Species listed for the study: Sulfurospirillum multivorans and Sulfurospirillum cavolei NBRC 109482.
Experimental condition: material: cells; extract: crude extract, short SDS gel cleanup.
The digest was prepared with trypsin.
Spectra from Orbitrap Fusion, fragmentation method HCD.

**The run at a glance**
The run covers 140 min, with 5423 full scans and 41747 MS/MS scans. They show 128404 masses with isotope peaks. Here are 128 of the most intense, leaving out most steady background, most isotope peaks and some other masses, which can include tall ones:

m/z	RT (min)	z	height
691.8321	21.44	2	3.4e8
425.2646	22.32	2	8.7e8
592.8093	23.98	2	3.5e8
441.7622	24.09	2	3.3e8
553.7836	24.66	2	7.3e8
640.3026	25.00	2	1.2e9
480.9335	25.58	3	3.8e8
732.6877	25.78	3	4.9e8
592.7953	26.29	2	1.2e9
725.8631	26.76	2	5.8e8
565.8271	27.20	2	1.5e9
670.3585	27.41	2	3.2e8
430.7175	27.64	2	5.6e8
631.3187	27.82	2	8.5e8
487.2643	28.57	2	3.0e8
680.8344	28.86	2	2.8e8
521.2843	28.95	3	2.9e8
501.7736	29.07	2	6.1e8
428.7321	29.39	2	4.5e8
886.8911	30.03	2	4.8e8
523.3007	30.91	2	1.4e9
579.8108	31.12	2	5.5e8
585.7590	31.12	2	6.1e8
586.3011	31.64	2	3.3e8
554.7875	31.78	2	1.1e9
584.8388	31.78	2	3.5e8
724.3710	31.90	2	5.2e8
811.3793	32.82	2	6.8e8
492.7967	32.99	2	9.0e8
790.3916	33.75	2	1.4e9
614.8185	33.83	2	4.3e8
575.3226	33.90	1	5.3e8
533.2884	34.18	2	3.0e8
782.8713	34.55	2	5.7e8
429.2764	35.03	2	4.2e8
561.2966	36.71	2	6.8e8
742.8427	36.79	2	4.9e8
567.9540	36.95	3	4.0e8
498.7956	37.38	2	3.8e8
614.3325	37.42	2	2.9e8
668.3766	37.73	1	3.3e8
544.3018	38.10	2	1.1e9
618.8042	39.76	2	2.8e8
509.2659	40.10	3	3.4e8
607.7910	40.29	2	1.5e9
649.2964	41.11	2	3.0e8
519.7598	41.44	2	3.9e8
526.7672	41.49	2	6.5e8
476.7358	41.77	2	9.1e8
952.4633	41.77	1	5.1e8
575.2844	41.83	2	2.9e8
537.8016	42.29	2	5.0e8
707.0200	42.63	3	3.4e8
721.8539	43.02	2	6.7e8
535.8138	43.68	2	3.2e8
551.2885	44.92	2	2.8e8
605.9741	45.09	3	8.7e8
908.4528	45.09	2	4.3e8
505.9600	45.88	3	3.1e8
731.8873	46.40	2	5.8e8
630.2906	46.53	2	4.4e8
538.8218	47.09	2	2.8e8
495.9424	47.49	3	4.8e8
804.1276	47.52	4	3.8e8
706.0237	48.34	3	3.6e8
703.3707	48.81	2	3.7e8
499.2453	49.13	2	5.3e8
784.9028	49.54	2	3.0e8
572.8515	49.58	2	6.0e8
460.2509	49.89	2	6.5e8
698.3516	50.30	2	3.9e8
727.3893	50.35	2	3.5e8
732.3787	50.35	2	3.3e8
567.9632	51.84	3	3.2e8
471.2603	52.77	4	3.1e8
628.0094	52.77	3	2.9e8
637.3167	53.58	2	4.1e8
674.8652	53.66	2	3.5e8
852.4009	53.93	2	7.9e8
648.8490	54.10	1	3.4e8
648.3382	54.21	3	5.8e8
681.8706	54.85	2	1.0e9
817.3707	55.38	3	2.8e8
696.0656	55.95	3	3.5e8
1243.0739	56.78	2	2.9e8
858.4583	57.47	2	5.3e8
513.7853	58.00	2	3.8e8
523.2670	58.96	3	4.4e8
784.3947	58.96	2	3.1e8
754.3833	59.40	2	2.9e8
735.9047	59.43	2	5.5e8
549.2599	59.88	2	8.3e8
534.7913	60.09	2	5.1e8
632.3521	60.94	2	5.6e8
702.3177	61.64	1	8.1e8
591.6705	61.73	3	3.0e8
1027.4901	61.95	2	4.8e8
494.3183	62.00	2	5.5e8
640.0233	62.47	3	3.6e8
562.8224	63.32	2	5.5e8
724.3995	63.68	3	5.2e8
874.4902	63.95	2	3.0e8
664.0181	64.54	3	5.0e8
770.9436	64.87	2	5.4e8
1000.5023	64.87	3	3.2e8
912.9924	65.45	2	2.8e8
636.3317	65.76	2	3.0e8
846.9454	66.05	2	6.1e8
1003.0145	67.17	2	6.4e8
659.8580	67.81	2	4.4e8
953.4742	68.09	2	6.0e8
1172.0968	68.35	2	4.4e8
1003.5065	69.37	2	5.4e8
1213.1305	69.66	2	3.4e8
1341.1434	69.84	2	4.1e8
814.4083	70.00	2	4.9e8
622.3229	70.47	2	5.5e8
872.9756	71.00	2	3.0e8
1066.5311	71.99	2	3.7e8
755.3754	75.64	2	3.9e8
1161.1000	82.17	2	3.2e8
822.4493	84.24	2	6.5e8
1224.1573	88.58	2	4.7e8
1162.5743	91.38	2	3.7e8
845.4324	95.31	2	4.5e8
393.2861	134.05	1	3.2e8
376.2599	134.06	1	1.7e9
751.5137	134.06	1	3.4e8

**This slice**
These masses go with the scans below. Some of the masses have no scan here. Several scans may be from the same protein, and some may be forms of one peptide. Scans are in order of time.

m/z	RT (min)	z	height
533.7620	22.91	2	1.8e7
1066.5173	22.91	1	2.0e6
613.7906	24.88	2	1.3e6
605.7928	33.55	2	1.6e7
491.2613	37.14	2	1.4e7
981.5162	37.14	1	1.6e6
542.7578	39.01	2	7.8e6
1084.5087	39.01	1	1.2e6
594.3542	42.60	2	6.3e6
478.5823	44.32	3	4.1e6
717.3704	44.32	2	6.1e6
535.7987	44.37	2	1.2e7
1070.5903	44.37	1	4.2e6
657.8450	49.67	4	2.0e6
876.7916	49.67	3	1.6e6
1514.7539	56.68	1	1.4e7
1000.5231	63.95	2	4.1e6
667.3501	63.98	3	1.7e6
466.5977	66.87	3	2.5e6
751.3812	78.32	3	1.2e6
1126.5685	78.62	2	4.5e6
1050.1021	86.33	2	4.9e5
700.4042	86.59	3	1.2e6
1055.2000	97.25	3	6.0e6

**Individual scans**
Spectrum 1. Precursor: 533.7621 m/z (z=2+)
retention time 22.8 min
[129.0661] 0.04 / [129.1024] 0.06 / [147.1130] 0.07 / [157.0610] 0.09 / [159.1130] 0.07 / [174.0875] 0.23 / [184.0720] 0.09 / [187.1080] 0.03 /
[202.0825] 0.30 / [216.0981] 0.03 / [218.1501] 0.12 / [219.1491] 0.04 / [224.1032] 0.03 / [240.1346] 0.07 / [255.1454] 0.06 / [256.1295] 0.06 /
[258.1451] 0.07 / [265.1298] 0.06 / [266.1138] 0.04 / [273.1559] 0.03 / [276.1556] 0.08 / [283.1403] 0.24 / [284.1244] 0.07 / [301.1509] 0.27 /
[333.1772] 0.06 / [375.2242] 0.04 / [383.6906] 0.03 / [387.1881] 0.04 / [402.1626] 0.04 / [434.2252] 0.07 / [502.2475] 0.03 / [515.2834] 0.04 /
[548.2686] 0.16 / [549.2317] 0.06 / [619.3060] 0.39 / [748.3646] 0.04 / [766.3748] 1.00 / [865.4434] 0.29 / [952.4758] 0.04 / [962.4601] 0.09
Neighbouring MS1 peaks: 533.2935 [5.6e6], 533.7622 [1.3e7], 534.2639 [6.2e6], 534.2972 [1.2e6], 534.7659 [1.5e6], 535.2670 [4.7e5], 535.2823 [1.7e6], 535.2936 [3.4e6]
Peak labels:
ion	m/z
y(1) +K	147.1130
y(2) +A	218.1501
y(3) +D	333.1772
y(4) +T	434.2252
y(5) +N	548.2686
y(6) +A	619.3060
y(7) +F	766.3748
y(7)²⁺	383.6906
y(8) +V	865.4434
y(9) +S	952.4758
b(2) +NS	202.0825
b(3) +V	301.1509
y(1)-H2O	129.1024
y(7)-H2O	748.3646
b(2)-H2O	184.0720
b(3)-H2O	283.1403
b(3)-NH3	284.1244
a(2)	174.0875
a(3)	273.1559
internal SV-CO	159.1130
internal SV	187.1080
internal NT	216.0981
internal ANTD	402.1626
Proposed peptides:
#1 NSVFANTDAK: very high, 99%

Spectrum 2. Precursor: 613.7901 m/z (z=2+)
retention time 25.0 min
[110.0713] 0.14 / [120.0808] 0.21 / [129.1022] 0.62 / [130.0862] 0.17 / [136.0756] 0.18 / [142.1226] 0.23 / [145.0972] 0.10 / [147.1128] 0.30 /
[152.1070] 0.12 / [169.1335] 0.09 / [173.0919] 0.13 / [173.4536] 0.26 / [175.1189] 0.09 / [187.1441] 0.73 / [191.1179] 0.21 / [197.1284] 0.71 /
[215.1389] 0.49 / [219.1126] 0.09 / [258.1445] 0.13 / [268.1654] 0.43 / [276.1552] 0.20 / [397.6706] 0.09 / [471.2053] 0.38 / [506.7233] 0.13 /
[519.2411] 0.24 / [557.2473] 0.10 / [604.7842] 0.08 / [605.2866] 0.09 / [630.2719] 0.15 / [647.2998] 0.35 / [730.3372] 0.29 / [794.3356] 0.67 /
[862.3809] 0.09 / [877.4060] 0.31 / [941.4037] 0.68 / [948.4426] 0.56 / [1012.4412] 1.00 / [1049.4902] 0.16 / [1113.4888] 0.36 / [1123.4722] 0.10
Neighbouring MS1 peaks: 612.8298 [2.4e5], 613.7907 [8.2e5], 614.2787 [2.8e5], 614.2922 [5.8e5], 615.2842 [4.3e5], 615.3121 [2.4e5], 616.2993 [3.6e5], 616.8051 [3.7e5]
Peak labels:
ion	m/z
y(1) +K	147.1128
y(2) +E	276.1552
y(4) +NE	519.2411
y(5) +Q	647.2998
y(6) +M(ox)	794.3356
y(6)²⁺	397.6706
y(7) +F	941.4037
y(7)²⁺	471.2053
y(8) +A	1012.4412
y(8)²⁺	506.7233
y(9) +T	1113.4888
y(9)²⁺	557.2473
b(2) +LT	215.1389
y(1)-H2O	129.1022
y(1)-NH3	130.0862
y(2)-H2O	258.1445
y(5)-NH3	630.2719
y(6)-CH4SO	730.3372
y(7)-CH4SO	877.4060
y(8)-CH4SO	948.4426
y(9)-CH4SO	1049.4902
b(2)-H2O	197.1284
b(3)-H2O	268.1654
a(2)	187.1441
precursor-H2O²⁺	604.7842
internal TA-CO	145.0972
internal TA	173.0919
internal AF-CO	191.1179
internal AF	219.1126
immonium F	120.0808
precursor-H2O²⁺ isotope	605.2866
Proposed peptides:
#1 LTAFM(ox)QNEEK: very high, 99%

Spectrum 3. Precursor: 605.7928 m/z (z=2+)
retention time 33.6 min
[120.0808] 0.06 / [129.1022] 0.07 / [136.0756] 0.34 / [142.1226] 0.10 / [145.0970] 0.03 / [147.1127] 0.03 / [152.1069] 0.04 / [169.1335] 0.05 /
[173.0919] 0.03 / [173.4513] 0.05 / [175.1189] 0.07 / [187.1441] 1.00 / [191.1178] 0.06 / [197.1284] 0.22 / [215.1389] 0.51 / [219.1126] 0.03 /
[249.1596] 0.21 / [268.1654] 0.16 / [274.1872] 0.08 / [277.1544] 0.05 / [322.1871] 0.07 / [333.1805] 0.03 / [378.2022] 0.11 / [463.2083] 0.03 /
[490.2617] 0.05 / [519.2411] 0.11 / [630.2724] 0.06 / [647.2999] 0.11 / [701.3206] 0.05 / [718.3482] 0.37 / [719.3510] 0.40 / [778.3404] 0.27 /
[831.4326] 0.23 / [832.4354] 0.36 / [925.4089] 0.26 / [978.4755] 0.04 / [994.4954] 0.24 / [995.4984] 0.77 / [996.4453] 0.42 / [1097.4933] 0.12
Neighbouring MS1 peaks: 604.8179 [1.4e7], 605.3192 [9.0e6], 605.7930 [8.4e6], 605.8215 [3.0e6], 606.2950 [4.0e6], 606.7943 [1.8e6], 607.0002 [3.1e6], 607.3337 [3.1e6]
Compared with scan 2, the neutral mass is about 15.99 Da lighter. The peaks in common include that scan's b(2), y(1), y(4) and y(5). Shifted by that mass, divided by the ion's charge: that scan's y(6) to 778.3404, y(7) to 925.4089, y(7)²⁺ to 463.2083, y(8) to 996.4453, y(9) to 1097.4933.
Peak labels:
ion	m/z
y(1) +K	147.1127
y(4) +NEE	519.2411
y(5) +Q	647.2999
y(6) +M	778.3404
y(7) +F	925.4089
y(7)²⁺	463.2083
y(8) +A	996.4453
y(9) +T	1097.4933
b(2) +LT	215.1389
y(1)-H2O	129.1022
y(5)-NH3	630.2724
b(2)-H2O	197.1284
b(3)-H2O	268.1654
a(2)	187.1441
internal TA-CO	145.0970
internal TA	173.0919
internal AF-CO	191.1178
internal AF	219.1126
immonium F	120.0808
Proposed peptides:
#1 LTAFMQNEEK: very high, 99%
Likely also present: TLYINNSEVR/2 at m/z 604.82, with y(1) 175.1189, y(2) 274.1872, b(3) 378.2022, y(4) 490.2617, y(6) 718.3482, y(7) 831.4326, y(8) 994.4954

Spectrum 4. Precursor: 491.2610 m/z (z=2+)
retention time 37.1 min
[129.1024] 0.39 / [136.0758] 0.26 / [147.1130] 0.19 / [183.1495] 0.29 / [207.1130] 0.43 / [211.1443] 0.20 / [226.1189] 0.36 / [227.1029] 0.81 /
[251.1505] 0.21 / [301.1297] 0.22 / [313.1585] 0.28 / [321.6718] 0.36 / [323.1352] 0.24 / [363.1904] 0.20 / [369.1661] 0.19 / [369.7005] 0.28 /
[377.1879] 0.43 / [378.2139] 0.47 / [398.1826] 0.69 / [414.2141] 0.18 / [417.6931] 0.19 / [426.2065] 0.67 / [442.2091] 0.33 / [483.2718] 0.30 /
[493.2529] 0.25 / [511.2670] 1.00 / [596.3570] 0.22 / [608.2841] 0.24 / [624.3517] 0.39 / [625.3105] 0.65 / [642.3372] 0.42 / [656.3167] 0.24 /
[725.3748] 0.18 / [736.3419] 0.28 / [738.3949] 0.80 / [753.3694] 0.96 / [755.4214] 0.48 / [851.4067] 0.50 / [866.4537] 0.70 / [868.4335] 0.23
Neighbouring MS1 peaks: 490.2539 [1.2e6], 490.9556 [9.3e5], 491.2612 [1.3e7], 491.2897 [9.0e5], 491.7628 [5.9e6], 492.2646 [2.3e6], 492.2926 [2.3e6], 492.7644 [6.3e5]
Peak labels:
ion	m/z
y(7)	868.4335
b(2) +LP	211.1443
b(4) +YH	511.2670
b(5) +L	624.3517
b(6) +N	738.3949
b(6)²⁺	369.7005
b(7) +Q	866.4537
y(2)-H2O	226.1189
y(2)-NH3	227.1029
y(7)-NH3	851.4067
y(7)-NH3²⁺	426.2065
b(4)-H2O	493.2529
a(2)	183.1495
a(4)	483.2718
a(5)	596.3570
internal HL	251.1505
internal YH	301.1297
internal PYH	398.1826
internal YHL	414.2141
internal PYHLN	625.3105
internal PYHLNQ	753.3694
immonium Y	136.0758
Proposed peptides:
#1 LPYHLNQP: very high, 99%

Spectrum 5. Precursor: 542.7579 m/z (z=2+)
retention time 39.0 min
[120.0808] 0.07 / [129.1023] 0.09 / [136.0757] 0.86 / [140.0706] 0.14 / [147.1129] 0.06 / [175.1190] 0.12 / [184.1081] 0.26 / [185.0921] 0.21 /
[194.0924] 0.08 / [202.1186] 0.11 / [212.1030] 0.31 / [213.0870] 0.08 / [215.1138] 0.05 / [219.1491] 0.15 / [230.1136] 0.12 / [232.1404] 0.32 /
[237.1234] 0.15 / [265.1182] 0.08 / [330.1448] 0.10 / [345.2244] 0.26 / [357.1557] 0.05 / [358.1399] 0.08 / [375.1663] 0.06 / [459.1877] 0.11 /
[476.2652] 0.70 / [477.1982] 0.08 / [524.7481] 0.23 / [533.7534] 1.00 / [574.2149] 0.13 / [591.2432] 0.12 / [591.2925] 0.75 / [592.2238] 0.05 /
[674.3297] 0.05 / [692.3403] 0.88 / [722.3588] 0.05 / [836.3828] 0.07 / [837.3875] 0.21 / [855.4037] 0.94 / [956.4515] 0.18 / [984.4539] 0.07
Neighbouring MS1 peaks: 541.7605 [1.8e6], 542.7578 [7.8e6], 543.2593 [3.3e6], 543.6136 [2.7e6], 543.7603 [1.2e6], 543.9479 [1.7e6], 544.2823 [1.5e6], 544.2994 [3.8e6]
Peak labels:
ion	m/z
y(1) +R	175.1190
y(2) +G	232.1404
y(3) +L	345.2244
y(4) +M	476.2652
y(5) +D	591.2925
y(6) +T	692.3403
y(7) +Y	855.4037
y(8) +T	956.4515
b(2) +QT	230.1136
y(2)-NH3	215.1138
y(6)-H2O	674.3297
y(7)-H2O	837.3875
b(2)-H2O	212.1030
b(2)-NH3	213.0870
b(3)-H2O	375.1663
b(4)-NH3	477.1982
b(5)-H2O	591.2432
b(5)-NH3	592.2238
a(2)	202.1186
precursor-H2O²⁺	533.7534
internal TY-CO	237.1234
internal TY	265.1182
immonium Y	136.0757
Proposed peptides:
#1 QTYTDMLGR: very high, 99%

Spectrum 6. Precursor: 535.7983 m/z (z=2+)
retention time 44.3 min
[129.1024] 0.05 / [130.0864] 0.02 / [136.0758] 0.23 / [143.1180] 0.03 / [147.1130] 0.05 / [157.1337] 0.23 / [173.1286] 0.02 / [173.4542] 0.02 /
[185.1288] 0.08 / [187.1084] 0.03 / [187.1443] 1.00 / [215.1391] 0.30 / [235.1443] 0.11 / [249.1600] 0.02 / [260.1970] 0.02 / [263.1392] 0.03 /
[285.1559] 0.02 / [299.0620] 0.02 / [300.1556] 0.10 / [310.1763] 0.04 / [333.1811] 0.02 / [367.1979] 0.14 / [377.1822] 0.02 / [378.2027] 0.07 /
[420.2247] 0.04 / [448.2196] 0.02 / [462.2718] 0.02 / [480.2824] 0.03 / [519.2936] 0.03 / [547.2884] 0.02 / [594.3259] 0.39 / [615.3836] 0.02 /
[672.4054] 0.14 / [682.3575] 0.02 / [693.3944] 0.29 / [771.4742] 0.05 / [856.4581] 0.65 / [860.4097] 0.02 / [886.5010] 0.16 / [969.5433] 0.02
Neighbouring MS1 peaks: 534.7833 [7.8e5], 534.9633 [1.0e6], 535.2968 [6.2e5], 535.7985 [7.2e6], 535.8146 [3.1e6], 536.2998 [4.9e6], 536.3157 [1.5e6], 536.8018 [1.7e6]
Peak labels:
ion	m/z
y(1) +K	147.1130
y(2) +Y	310.1763
y(3) +G	367.1979
y(4) +I	480.2824
y(6) +GG	594.3259
y(7) +V	693.3944
y(8) +Y	856.4581
y(9) +L	969.5433
b(2) +TL	215.1391
b(3) +Y	378.2027
y(1)-H2O	129.1024
y(1)-NH3	130.0864
y(4)-H2O	462.2718
a(2)	187.1443
internal YV-CO	235.1443
internal YV	263.1392
internal GGIG	285.1559
internal YVGG	377.1822
immonium Y	136.0758
Proposed peptides:
#1 TLYVGGIGYK: very high, 99%

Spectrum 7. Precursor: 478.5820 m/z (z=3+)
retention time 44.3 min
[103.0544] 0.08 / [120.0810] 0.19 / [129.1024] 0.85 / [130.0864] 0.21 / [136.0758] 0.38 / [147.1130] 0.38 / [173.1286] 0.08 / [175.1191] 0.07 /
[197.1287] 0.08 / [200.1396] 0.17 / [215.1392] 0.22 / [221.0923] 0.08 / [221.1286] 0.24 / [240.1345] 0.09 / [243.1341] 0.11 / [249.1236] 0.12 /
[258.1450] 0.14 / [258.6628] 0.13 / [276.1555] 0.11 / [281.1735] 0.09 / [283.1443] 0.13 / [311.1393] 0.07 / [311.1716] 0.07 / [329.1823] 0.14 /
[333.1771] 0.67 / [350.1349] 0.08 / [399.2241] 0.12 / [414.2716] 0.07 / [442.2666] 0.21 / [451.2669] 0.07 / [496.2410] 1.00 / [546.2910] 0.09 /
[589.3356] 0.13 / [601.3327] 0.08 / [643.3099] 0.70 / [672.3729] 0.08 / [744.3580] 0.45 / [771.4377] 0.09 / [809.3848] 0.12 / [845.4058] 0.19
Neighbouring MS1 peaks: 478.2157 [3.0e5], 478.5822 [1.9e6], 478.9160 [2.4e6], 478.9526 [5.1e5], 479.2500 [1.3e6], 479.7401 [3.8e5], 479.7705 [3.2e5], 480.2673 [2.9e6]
Peak labels:
ion	m/z
y(1) +K	147.1130
y(2) +E	276.1555
y(3) +G	333.1771
y(4) +Y	496.2410
y(5) +F	643.3099
y(6) +T	744.3580
y(7) +T	845.4058
b(2) +AK	200.1396
b(3) +E	329.1823
b(4) +I	442.2666
b(5) +F	589.3356
y(1)-H2O	129.1024
y(1)-NH3	130.0864
y(2)-H2O	258.1450
b(3)-H2O	311.1716
b(6)-H2O	672.3729
a(4)	414.2716
internal EI-CO	215.1392
internal YG	221.0923
internal FT-CO	221.1286
internal EI	243.1341
internal FT	249.1236
internal FY-CO	283.1443
internal FY	311.1393
internal YGE	350.1349
immonium F	120.0810
immonium Y	136.0758
Proposed peptides:
#1 AKEIFTTFYGEK: very high, 99%

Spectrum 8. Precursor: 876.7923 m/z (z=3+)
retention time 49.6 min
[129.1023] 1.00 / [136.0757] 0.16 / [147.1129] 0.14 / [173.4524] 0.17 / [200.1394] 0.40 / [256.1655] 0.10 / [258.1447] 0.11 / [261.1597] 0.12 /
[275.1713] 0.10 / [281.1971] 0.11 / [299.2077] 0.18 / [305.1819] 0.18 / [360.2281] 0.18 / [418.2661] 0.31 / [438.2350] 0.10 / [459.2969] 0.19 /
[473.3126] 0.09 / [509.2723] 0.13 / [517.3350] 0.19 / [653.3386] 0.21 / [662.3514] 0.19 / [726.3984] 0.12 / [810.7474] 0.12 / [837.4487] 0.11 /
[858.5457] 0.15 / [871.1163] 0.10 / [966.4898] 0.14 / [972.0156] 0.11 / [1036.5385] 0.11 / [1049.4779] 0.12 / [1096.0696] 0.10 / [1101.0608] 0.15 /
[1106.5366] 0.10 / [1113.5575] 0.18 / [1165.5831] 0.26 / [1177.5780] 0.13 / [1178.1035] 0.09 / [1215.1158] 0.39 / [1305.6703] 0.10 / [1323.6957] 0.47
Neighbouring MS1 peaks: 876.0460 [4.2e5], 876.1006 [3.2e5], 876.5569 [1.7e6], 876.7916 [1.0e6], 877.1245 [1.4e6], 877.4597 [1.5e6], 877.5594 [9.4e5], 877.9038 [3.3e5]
Peak labels:
ion	m/z
y(1) +K	147.1129
y(2) +Q	275.1713
y(3) +Y	438.2350
y(4) +A	509.2723
y(7) +SLQ	837.4487
y(8) +E	966.4898
y(9) +F	1113.5575
y(11) +PL	1323.6957
y(11)²⁺	662.3514
y(12)²⁺ +K	726.3984
y(16)²⁺	972.0156
y(17)²⁺ +E	1036.5385
y(18)²⁺ +E	1101.0608
y(19)²⁺ +E	1165.5831
y(20)²⁺ +V	1215.1158
b(2) +AK	200.1394
b(3) +V	299.2077
b(9)	1049.4779
b(10) +K	1177.5780
b(11) +K	1305.6703
b(11)²⁺	653.3386
b(19)²⁺	1096.0696
y(1)-H2O	129.1023
y(2)-NH3	258.1447
b(3)-H2O	281.1971
precursor-NH3³⁺	871.1163
internal LF	261.1597
immonium Y	136.0757
Proposed peptides:
#1 AKVEEEYAEKKPLFESLQAYQK: very high, 99%

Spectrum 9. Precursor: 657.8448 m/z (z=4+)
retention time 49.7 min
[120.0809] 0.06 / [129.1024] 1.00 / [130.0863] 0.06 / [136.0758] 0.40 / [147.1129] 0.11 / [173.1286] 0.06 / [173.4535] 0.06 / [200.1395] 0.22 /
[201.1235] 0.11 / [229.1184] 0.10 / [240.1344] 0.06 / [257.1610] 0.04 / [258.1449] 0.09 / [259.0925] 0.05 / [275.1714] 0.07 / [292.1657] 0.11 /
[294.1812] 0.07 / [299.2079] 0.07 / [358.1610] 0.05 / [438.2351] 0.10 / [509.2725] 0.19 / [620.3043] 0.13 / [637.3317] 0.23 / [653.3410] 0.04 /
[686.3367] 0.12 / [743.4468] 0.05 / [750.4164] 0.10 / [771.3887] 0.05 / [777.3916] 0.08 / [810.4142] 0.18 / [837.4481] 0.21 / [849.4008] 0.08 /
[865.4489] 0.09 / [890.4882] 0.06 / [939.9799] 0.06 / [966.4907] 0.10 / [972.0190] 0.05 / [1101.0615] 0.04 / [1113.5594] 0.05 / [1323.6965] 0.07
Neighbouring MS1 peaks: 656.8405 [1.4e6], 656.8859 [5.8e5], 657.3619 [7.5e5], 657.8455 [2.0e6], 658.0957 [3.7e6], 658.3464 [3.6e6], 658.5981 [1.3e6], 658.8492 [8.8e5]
The same neutral mass as scan 8, at another charge and at about the same time. The peaks in common include scan 8's y(3), y(4), y(7), y(8), y(9), y(11), y(16)²⁺ and y(18)²⁺.
Peak labels:
ion	m/z
y(1) +K	147.1129
y(2) +Q	275.1714
y(3) +Y	438.2351
y(4) +A	509.2725
y(5) +Q	637.3317
y(6) +L	750.4164
y(7) +S	837.4481
y(8) +E	966.4907
y(9) +F	1113.5594
y(11) +PL	1323.6965
y(15)²⁺	890.4882
y(16)²⁺ +Y	972.0190
y(18)²⁺ +EE	1101.0615
y(19)³⁺ +E	777.3916
y(20)³⁺ +V	810.4142
b(2) +AK	200.1395
b(3) +V	299.2079
b(6) +EEE	686.3367
b(7) +Y	849.4008
b(11)²⁺	653.3410
b(16)²⁺	939.9799
y(1)-H2O	129.1024
y(1)-NH3	130.0863
y(2)-H2O	257.1610
y(2)-NH3	258.1449
y(5)-NH3	620.3043
internal SL-CO	173.1286
internal SL	201.1235
internal VE	229.1184
internal EE	259.0925
internal VEE	358.1610
immonium F	120.0809
immonium Y	136.0758
Proposed peptides:
#1 AKVEEEYAEKKPLFESLQAYQK: very high, 99%

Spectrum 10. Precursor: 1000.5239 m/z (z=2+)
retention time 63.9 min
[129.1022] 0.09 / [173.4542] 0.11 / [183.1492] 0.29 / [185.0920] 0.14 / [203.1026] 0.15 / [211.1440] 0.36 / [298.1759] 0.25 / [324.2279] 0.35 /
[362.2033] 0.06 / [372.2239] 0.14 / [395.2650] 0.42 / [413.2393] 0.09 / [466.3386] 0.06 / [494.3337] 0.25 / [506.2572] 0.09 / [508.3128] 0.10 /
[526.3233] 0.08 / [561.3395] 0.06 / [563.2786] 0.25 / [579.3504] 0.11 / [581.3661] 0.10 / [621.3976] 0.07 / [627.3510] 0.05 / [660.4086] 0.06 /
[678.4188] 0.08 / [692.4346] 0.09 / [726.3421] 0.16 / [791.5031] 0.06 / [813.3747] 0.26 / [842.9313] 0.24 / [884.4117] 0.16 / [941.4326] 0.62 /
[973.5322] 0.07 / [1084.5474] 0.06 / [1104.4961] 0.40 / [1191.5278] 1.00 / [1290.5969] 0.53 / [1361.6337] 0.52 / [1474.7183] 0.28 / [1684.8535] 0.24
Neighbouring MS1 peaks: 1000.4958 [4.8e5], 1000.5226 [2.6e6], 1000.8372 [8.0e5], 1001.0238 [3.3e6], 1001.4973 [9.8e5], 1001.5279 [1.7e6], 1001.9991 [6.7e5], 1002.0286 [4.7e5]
Peak labels:
ion	m/z
y(3) +SQK	362.2033
y(5) +GS	506.2572
y(6) +G	563.2786
y(7) +Y	726.3421
y(8) +S	813.3747
y(9) +A	884.4117
y(10) +G	941.4326
y(11) +Y	1104.4961
y(12) +S	1191.5278
y(13) +V	1290.5969
y(14) +A	1361.6337
y(15) +L	1474.7183
y(17) +PI	1684.8535
y(17)²⁺	842.9313
b(2) +TT	203.1026
b(4) +IP	413.2393
b(5) +I	526.3233
y(1)-H2O	129.1022
b(2)-H2O	185.0920
b(3)-H2O	298.1759
b(5)-H2O	508.3128
b(6)-H2O	621.3976
b(7)-H2O	692.4346
b(8)-H2O	791.5031
internal IP-CO	183.1492
internal IP	211.1440
internal IPI	324.2279
internal PILA	395.2650
internal PILAV	494.3337
internal PILAVS	581.3661
Proposed peptides:
#1 TTIPILAVSYGASYGGSSQK: very high, 99%

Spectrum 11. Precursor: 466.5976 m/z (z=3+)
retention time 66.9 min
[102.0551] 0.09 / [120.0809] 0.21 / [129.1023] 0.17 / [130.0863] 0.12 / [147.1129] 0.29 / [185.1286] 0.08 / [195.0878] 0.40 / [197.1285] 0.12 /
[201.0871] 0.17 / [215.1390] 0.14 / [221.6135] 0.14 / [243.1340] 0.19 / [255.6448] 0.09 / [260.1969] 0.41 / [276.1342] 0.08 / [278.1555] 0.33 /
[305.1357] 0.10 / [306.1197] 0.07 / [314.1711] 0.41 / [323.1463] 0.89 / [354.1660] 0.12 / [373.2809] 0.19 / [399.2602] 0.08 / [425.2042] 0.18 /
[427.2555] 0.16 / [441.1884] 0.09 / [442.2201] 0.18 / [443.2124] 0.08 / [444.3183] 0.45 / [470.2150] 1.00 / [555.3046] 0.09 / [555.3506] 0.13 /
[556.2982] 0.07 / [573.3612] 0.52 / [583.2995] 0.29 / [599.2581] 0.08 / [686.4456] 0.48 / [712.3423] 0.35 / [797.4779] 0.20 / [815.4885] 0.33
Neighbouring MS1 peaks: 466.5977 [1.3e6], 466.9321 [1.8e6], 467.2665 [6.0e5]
Peak labels:
ion	m/z
y(1) +K	147.1129
y(2) +L	260.1969
y(3) +L	373.2809
y(4) +A	444.3183
y(5) +E	573.3612
y(6) +L	686.4456
y(7) +E	815.4885
b(2) +GH	195.0878
b(3) +Q	323.1463
b(4) +F	470.2150
b(5) +I	583.2995
b(6) +E	712.3423
y(1)-H2O	129.1023
y(1)-NH3	130.0863
y(5)-H2O	555.3506
y(7)-H2O	797.4779
b(3)-H2O	305.1357
b(3)-NH3	306.1197
a(4)	442.2201
a(5)	555.3046
internal AL	185.1286
internal EA	201.0871
internal IE-CO	215.1390
internal IE	243.1340
internal QF	276.1342
internal LEA	314.1711
internal LEAL	427.2555
internal ELEA	443.2124
immonium E	102.0551
immonium F	120.0809
Proposed peptides:
#1 GHQFIELEALLK: very high, 99%

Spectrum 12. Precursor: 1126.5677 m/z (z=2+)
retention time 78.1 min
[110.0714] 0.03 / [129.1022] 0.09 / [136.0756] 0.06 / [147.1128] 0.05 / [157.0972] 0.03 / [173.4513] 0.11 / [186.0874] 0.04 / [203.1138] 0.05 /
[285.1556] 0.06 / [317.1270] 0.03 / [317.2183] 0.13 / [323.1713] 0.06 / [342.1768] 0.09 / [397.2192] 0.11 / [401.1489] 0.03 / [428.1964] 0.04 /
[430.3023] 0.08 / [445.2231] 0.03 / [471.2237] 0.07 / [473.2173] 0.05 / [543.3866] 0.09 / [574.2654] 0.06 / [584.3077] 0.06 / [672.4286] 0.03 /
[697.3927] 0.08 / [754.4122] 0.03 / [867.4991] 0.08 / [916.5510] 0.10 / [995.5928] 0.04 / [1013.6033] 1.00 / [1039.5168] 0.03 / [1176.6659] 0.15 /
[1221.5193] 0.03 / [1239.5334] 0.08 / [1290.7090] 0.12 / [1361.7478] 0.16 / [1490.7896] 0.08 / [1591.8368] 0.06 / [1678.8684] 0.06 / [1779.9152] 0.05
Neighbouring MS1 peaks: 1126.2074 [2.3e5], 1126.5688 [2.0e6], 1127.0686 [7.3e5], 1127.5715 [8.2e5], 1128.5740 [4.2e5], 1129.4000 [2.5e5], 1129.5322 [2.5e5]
Peak labels:
ion	m/z
y(1) +K	147.1128
y(3) +GL	317.2183
y(4) +L	430.3023
y(5) +L	543.3866
y(6) +E	672.4286
y(8) +PF	916.5510
y(9) +P	1013.6033
y(10) +Y	1176.6659
y(11) +N	1290.7090
y(12) +A	1361.7478
y(13) +E	1490.7896
y(14) +T	1591.8368
y(15) +S	1678.8684
y(16) +T	1779.9152
b(2) +GV	157.0972
b(3) +Q	285.1556
b(4) +G	342.1768
b(5) +M	473.2173
b(6) +T	574.2654
b(12)	1239.5334
y(9)-H2O	995.5928
y(19)-H2O²⁺	1039.5168
b(12)-H2O	1221.5193
a(2)	129.1022
a(5)	445.2231
internal QG	186.0874
internal QGM	317.1270
internal PPFE	471.2237
internal PPFEL	584.3077
internal PPFELL	697.3927
immonium Y	136.0756
Proposed peptides:
#1 GVQGMTSTEANYPPFELLGLK: very high, 99%

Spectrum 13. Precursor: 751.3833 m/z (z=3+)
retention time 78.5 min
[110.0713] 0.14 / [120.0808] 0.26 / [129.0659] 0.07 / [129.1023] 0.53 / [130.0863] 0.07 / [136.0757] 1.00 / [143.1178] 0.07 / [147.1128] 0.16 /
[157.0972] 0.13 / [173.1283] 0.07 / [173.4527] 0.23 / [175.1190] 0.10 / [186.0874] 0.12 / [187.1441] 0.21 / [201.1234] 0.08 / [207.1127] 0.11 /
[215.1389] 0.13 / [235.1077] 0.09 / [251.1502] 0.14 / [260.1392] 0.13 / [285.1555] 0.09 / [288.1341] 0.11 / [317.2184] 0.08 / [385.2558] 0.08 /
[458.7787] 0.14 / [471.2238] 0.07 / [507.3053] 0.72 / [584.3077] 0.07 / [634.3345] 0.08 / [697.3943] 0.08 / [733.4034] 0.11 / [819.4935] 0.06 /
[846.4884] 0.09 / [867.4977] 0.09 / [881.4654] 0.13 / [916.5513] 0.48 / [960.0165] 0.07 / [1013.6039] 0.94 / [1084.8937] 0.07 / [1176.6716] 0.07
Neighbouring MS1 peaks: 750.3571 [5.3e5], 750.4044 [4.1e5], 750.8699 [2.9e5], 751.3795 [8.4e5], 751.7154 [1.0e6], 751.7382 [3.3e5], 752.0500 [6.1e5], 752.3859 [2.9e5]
Same neutral mass as scan 12, in a different charge state and at about the same time. Shared peaks include scan 12's b(2), b(3), y(1), y(3), y(8), y(9) and y(10).
Peak labels:
ion	m/z
y(1) +K	147.1128
y(3) +GL	317.2184
y(7)	819.4935
y(8) +P	916.5513
y(8)²⁺	458.7787
y(9) +P	1013.6039
y(9)²⁺	507.3053
y(10) +Y	1176.6716
b(2) +GV	157.0972
b(3) +Q	285.1555
y(1)-NH3	130.0863
a(2)	129.1023
internal QG	186.0874
internal PPFE	471.2238
internal PPFEL	584.3077
internal PPFELL	697.3943
immonium F	120.0808
immonium Y	136.0757
Proposed peptides:
#1 GVQGMTSTEANYPPFELLGLK: high, 90%

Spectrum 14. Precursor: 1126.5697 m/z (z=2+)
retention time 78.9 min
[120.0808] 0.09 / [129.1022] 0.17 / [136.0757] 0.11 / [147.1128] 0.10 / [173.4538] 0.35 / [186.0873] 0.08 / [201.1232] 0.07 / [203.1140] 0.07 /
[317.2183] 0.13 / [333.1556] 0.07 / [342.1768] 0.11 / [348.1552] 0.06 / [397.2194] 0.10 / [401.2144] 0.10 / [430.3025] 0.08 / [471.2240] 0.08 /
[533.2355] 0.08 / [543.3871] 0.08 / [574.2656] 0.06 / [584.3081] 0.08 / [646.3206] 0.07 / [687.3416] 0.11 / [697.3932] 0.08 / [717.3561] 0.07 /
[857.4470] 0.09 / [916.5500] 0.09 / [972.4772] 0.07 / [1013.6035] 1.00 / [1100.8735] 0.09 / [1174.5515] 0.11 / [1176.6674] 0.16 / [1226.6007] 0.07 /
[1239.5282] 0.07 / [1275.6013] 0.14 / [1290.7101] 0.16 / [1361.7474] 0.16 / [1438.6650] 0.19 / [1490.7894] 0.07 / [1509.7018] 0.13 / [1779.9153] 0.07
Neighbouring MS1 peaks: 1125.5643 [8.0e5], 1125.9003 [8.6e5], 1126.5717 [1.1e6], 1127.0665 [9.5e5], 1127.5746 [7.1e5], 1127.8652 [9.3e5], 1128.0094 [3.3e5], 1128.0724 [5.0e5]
Same neutral mass as scan 13, in a different charge state and at about the same time. The peaks in common include scan 13's y(1), y(3), y(8), y(9) and y(10).
Peak labels:
ion	m/z
y(1) +K	147.1128
y(3) +GL	317.2183
y(4) +L	430.3025
y(5) +L	543.3871
y(8) +PFE	916.5500
y(9) +P	1013.6035
y(10) +Y	1176.6674
y(11) +N	1290.7101
y(12) +A	1361.7474
y(13) +E	1490.7894
y(16) +TST	1779.9153
b(4)	342.1768
b(6) +MT	574.2656
b(12)	1239.5282
a(2)	129.1022
internal QG	186.0873
internal PPFE	471.2240
internal PPFEL	584.3081
internal PPFELL	697.3932
immonium F	120.0808
immonium Y	136.0757
Proposed peptides:
#1 GVQGMTSTEANYPPFELLGLK: very high, 99%

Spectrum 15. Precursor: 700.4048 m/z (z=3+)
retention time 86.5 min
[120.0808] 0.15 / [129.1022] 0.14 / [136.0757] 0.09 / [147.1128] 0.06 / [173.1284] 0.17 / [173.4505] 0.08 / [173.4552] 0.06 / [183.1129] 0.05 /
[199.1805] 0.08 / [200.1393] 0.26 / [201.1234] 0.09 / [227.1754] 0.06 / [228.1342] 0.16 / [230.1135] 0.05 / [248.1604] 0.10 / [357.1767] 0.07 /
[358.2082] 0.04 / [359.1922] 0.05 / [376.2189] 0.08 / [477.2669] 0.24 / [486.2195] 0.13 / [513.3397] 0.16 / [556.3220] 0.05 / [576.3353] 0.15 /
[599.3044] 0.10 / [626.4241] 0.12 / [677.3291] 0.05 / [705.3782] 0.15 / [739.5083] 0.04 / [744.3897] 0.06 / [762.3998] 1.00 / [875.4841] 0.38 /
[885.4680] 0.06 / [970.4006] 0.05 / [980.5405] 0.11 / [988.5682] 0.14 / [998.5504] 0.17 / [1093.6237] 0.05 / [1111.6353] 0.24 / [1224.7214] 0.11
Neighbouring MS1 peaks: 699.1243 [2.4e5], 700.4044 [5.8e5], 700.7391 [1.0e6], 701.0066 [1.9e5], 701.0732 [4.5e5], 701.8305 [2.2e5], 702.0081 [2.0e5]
Peak labels:
ion	m/z
y(1) +K	147.1128
y(2) +T	248.1604
y(3) +Q	376.2189
y(4) +T	477.2669
y(5) +V	576.3353
y(6) +E	705.3782
y(7) +G	762.3998
y(8) +L	875.4841
y(9) +L	988.5682
b(2) +NL	228.1342
b(3) +E	357.1767
b(4) +E	486.2195
b(5) +I	599.3044
b(8) +KAS	885.4680
b(9) +L	998.5504
b(10) +L	1111.6353
b(10)²⁺	556.3220
b(11) +L	1224.7214
y(1)-H2O	129.1022
y(3)-H2O	358.2082
y(3)-NH3	359.1922
y(7)-H2O	744.3897
b(9)-H2O	980.5405
b(10)-H2O	1093.6237
a(2)	200.1393
internal SL-CO	173.1284
internal SL-H2O	183.1129
internal LL-CO	199.1805
internal SL	201.1234
internal LL	227.1754
internal TQ	230.1135
Proposed peptides:
#1 NLEEIKASLLLLGEVTQTK: very high, 99%

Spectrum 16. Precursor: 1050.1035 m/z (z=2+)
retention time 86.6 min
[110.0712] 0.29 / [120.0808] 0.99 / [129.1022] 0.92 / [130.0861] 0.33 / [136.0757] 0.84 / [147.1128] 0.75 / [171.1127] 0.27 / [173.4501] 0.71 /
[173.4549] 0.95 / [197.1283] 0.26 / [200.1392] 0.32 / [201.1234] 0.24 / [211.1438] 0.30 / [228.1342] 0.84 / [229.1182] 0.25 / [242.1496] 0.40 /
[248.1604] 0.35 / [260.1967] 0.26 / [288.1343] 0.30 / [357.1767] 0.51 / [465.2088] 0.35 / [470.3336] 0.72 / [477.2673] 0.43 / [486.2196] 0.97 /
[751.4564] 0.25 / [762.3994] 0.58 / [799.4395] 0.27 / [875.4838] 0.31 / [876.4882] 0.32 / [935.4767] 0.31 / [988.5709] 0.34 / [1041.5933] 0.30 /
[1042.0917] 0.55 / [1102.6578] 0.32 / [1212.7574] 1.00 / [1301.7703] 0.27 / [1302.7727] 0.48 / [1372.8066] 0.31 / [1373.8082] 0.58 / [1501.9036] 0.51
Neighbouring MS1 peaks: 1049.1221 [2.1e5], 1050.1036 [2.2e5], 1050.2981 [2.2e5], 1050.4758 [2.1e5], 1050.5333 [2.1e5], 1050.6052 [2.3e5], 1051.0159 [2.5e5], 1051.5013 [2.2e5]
The same neutral mass as scan 15, in a different charge state and at about the same time. Shared peaks include that scan's b(3), b(4), y(1), y(2), y(4), y(7), y(8) and y(9).
Peak labels:
ion	m/z
y(1) +K	147.1128
y(2) +T	248.1604
y(4) +TQ	477.2673
y(7) +GEV	762.3994
y(8) +L	875.4838
y(9) +L	988.5709
y(12) +SLL	1301.7703
y(13) +A	1372.8066
b(2) +NL	228.1342
b(3) +E	357.1767
b(4) +E	486.2196
y(1)-H2O	129.1022
y(1)-NH3	130.0861
a(2)	200.1392
precursor-NH3²⁺	1041.5933
y(8) isotope	876.4882
precursor-NH3²⁺ isotope	1042.0917
Proposed peptides:
#1 NLEEIKASLLLLGEVTQTK: very high, 99%

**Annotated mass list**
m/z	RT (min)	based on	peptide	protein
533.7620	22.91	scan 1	NSVFANTDAK	Iron chelate uptake transporter (FeCT) family, periplasmic substrate binding protein (A0AA86DWY5)
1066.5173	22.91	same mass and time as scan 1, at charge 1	NSVFANTDAK	Iron chelate uptake transporter (FeCT) family, periplasmic substrate binding protein (A0AA86DWY5)
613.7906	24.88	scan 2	LTAFM(ox)QNEEK	Iron chelate uptake transporter (FeCT) family, periplasmic substrate binding protein (A0AA86DWY5)
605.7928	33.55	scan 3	LTAFMQNEEK	Iron chelate uptake transporter (FeCT) family, periplasmic substrate binding protein (A0AA86DWY5)
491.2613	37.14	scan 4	LPYHLNQP	Iron chelate uptake transporter (FeCT) family, periplasmic substrate binding protein (A0AA86DWY5)
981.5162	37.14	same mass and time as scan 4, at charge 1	LPYHLNQP	Iron chelate uptake transporter (FeCT) family, periplasmic substrate binding protein (A0AA86DWY5)
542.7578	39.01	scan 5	QTYTDMLGR	Iron chelate uptake transporter (FeCT) family, periplasmic substrate binding protein (A0AA86DWY5)
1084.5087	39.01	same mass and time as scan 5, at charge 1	QTYTDMLGR	Iron chelate uptake transporter (FeCT) family, periplasmic substrate binding protein (A0AA86DWY5)
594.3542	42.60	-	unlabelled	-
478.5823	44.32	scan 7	AKEIFTTFYGEK	Iron chelate uptake transporter (FeCT) family, periplasmic substrate binding protein (A0AA86DWY5)
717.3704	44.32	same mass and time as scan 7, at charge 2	AKEIFTTFYGEK	Iron chelate uptake transporter (FeCT) family, periplasmic substrate binding protein (A0AA86DWY5)
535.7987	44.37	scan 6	TLYVGGIGYK	Iron chelate uptake transporter (FeCT) family, periplasmic substrate binding protein (A0AA86DWY5)
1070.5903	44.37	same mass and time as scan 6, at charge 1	TLYVGGIGYK	Iron chelate uptake transporter (FeCT) family, periplasmic substrate binding protein (A0AA86DWY5)
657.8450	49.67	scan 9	AKVEEEYAEKKPLFESLQAYQK	Iron chelate uptake transporter (FeCT) family, periplasmic substrate binding protein (A0AA86DWY5)
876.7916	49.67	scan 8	AKVEEEYAEKKPLFESLQAYQK	Iron chelate uptake transporter (FeCT) family, periplasmic substrate binding protein (A0AA86DWY5)
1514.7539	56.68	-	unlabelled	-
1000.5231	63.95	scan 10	TTIPILAVSYGASYGGSSQK	Iron chelate uptake transporter (FeCT) family, periplasmic substrate binding protein (A0AA86DWY5)
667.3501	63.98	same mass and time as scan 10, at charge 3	TTIPILAVSYGASYGGSSQK	Iron chelate uptake transporter (FeCT) family, periplasmic substrate binding protein (A0AA86DWY5)
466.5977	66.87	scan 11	GHQFIELEALLK	Iron chelate uptake transporter (FeCT) family, periplasmic substrate binding protein (A0AA86DWY5)
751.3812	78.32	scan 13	GVQGMTSTEANYPPFELLGLK	Iron chelate uptake transporter (FeCT) family, periplasmic substrate binding protein (A0AA86DWY5)
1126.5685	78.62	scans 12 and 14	GVQGMTSTEANYPPFELLGLK	Iron chelate uptake transporter (FeCT) family, periplasmic substrate binding protein (A0AA86DWY5)
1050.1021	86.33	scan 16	NLEEIKASLLLLGEVTQTK	Iron chelate uptake transporter (FeCT) family, periplasmic substrate binding protein (A0AA86DWY5)
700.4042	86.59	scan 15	NLEEIKASLLLLGEVTQTK	Iron chelate uptake transporter (FeCT) family, periplasmic substrate binding protein (A0AA86DWY5)
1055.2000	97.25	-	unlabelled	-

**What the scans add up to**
- Scans 1, 2, 3, 4, 5, 6, 7, 8, 9, 10, 11, 12, 13, 14, 15 and 16: 11 peptides of Iron chelate uptake transporter (FeCT) family, periplasmic substrate binding protein (SMUL_0095, A0AA86DWY5). These scans cover residues 18-26, 126-164, 170-179, 190-242, 256-277, 317-328 and 336-343 of its 343 residues.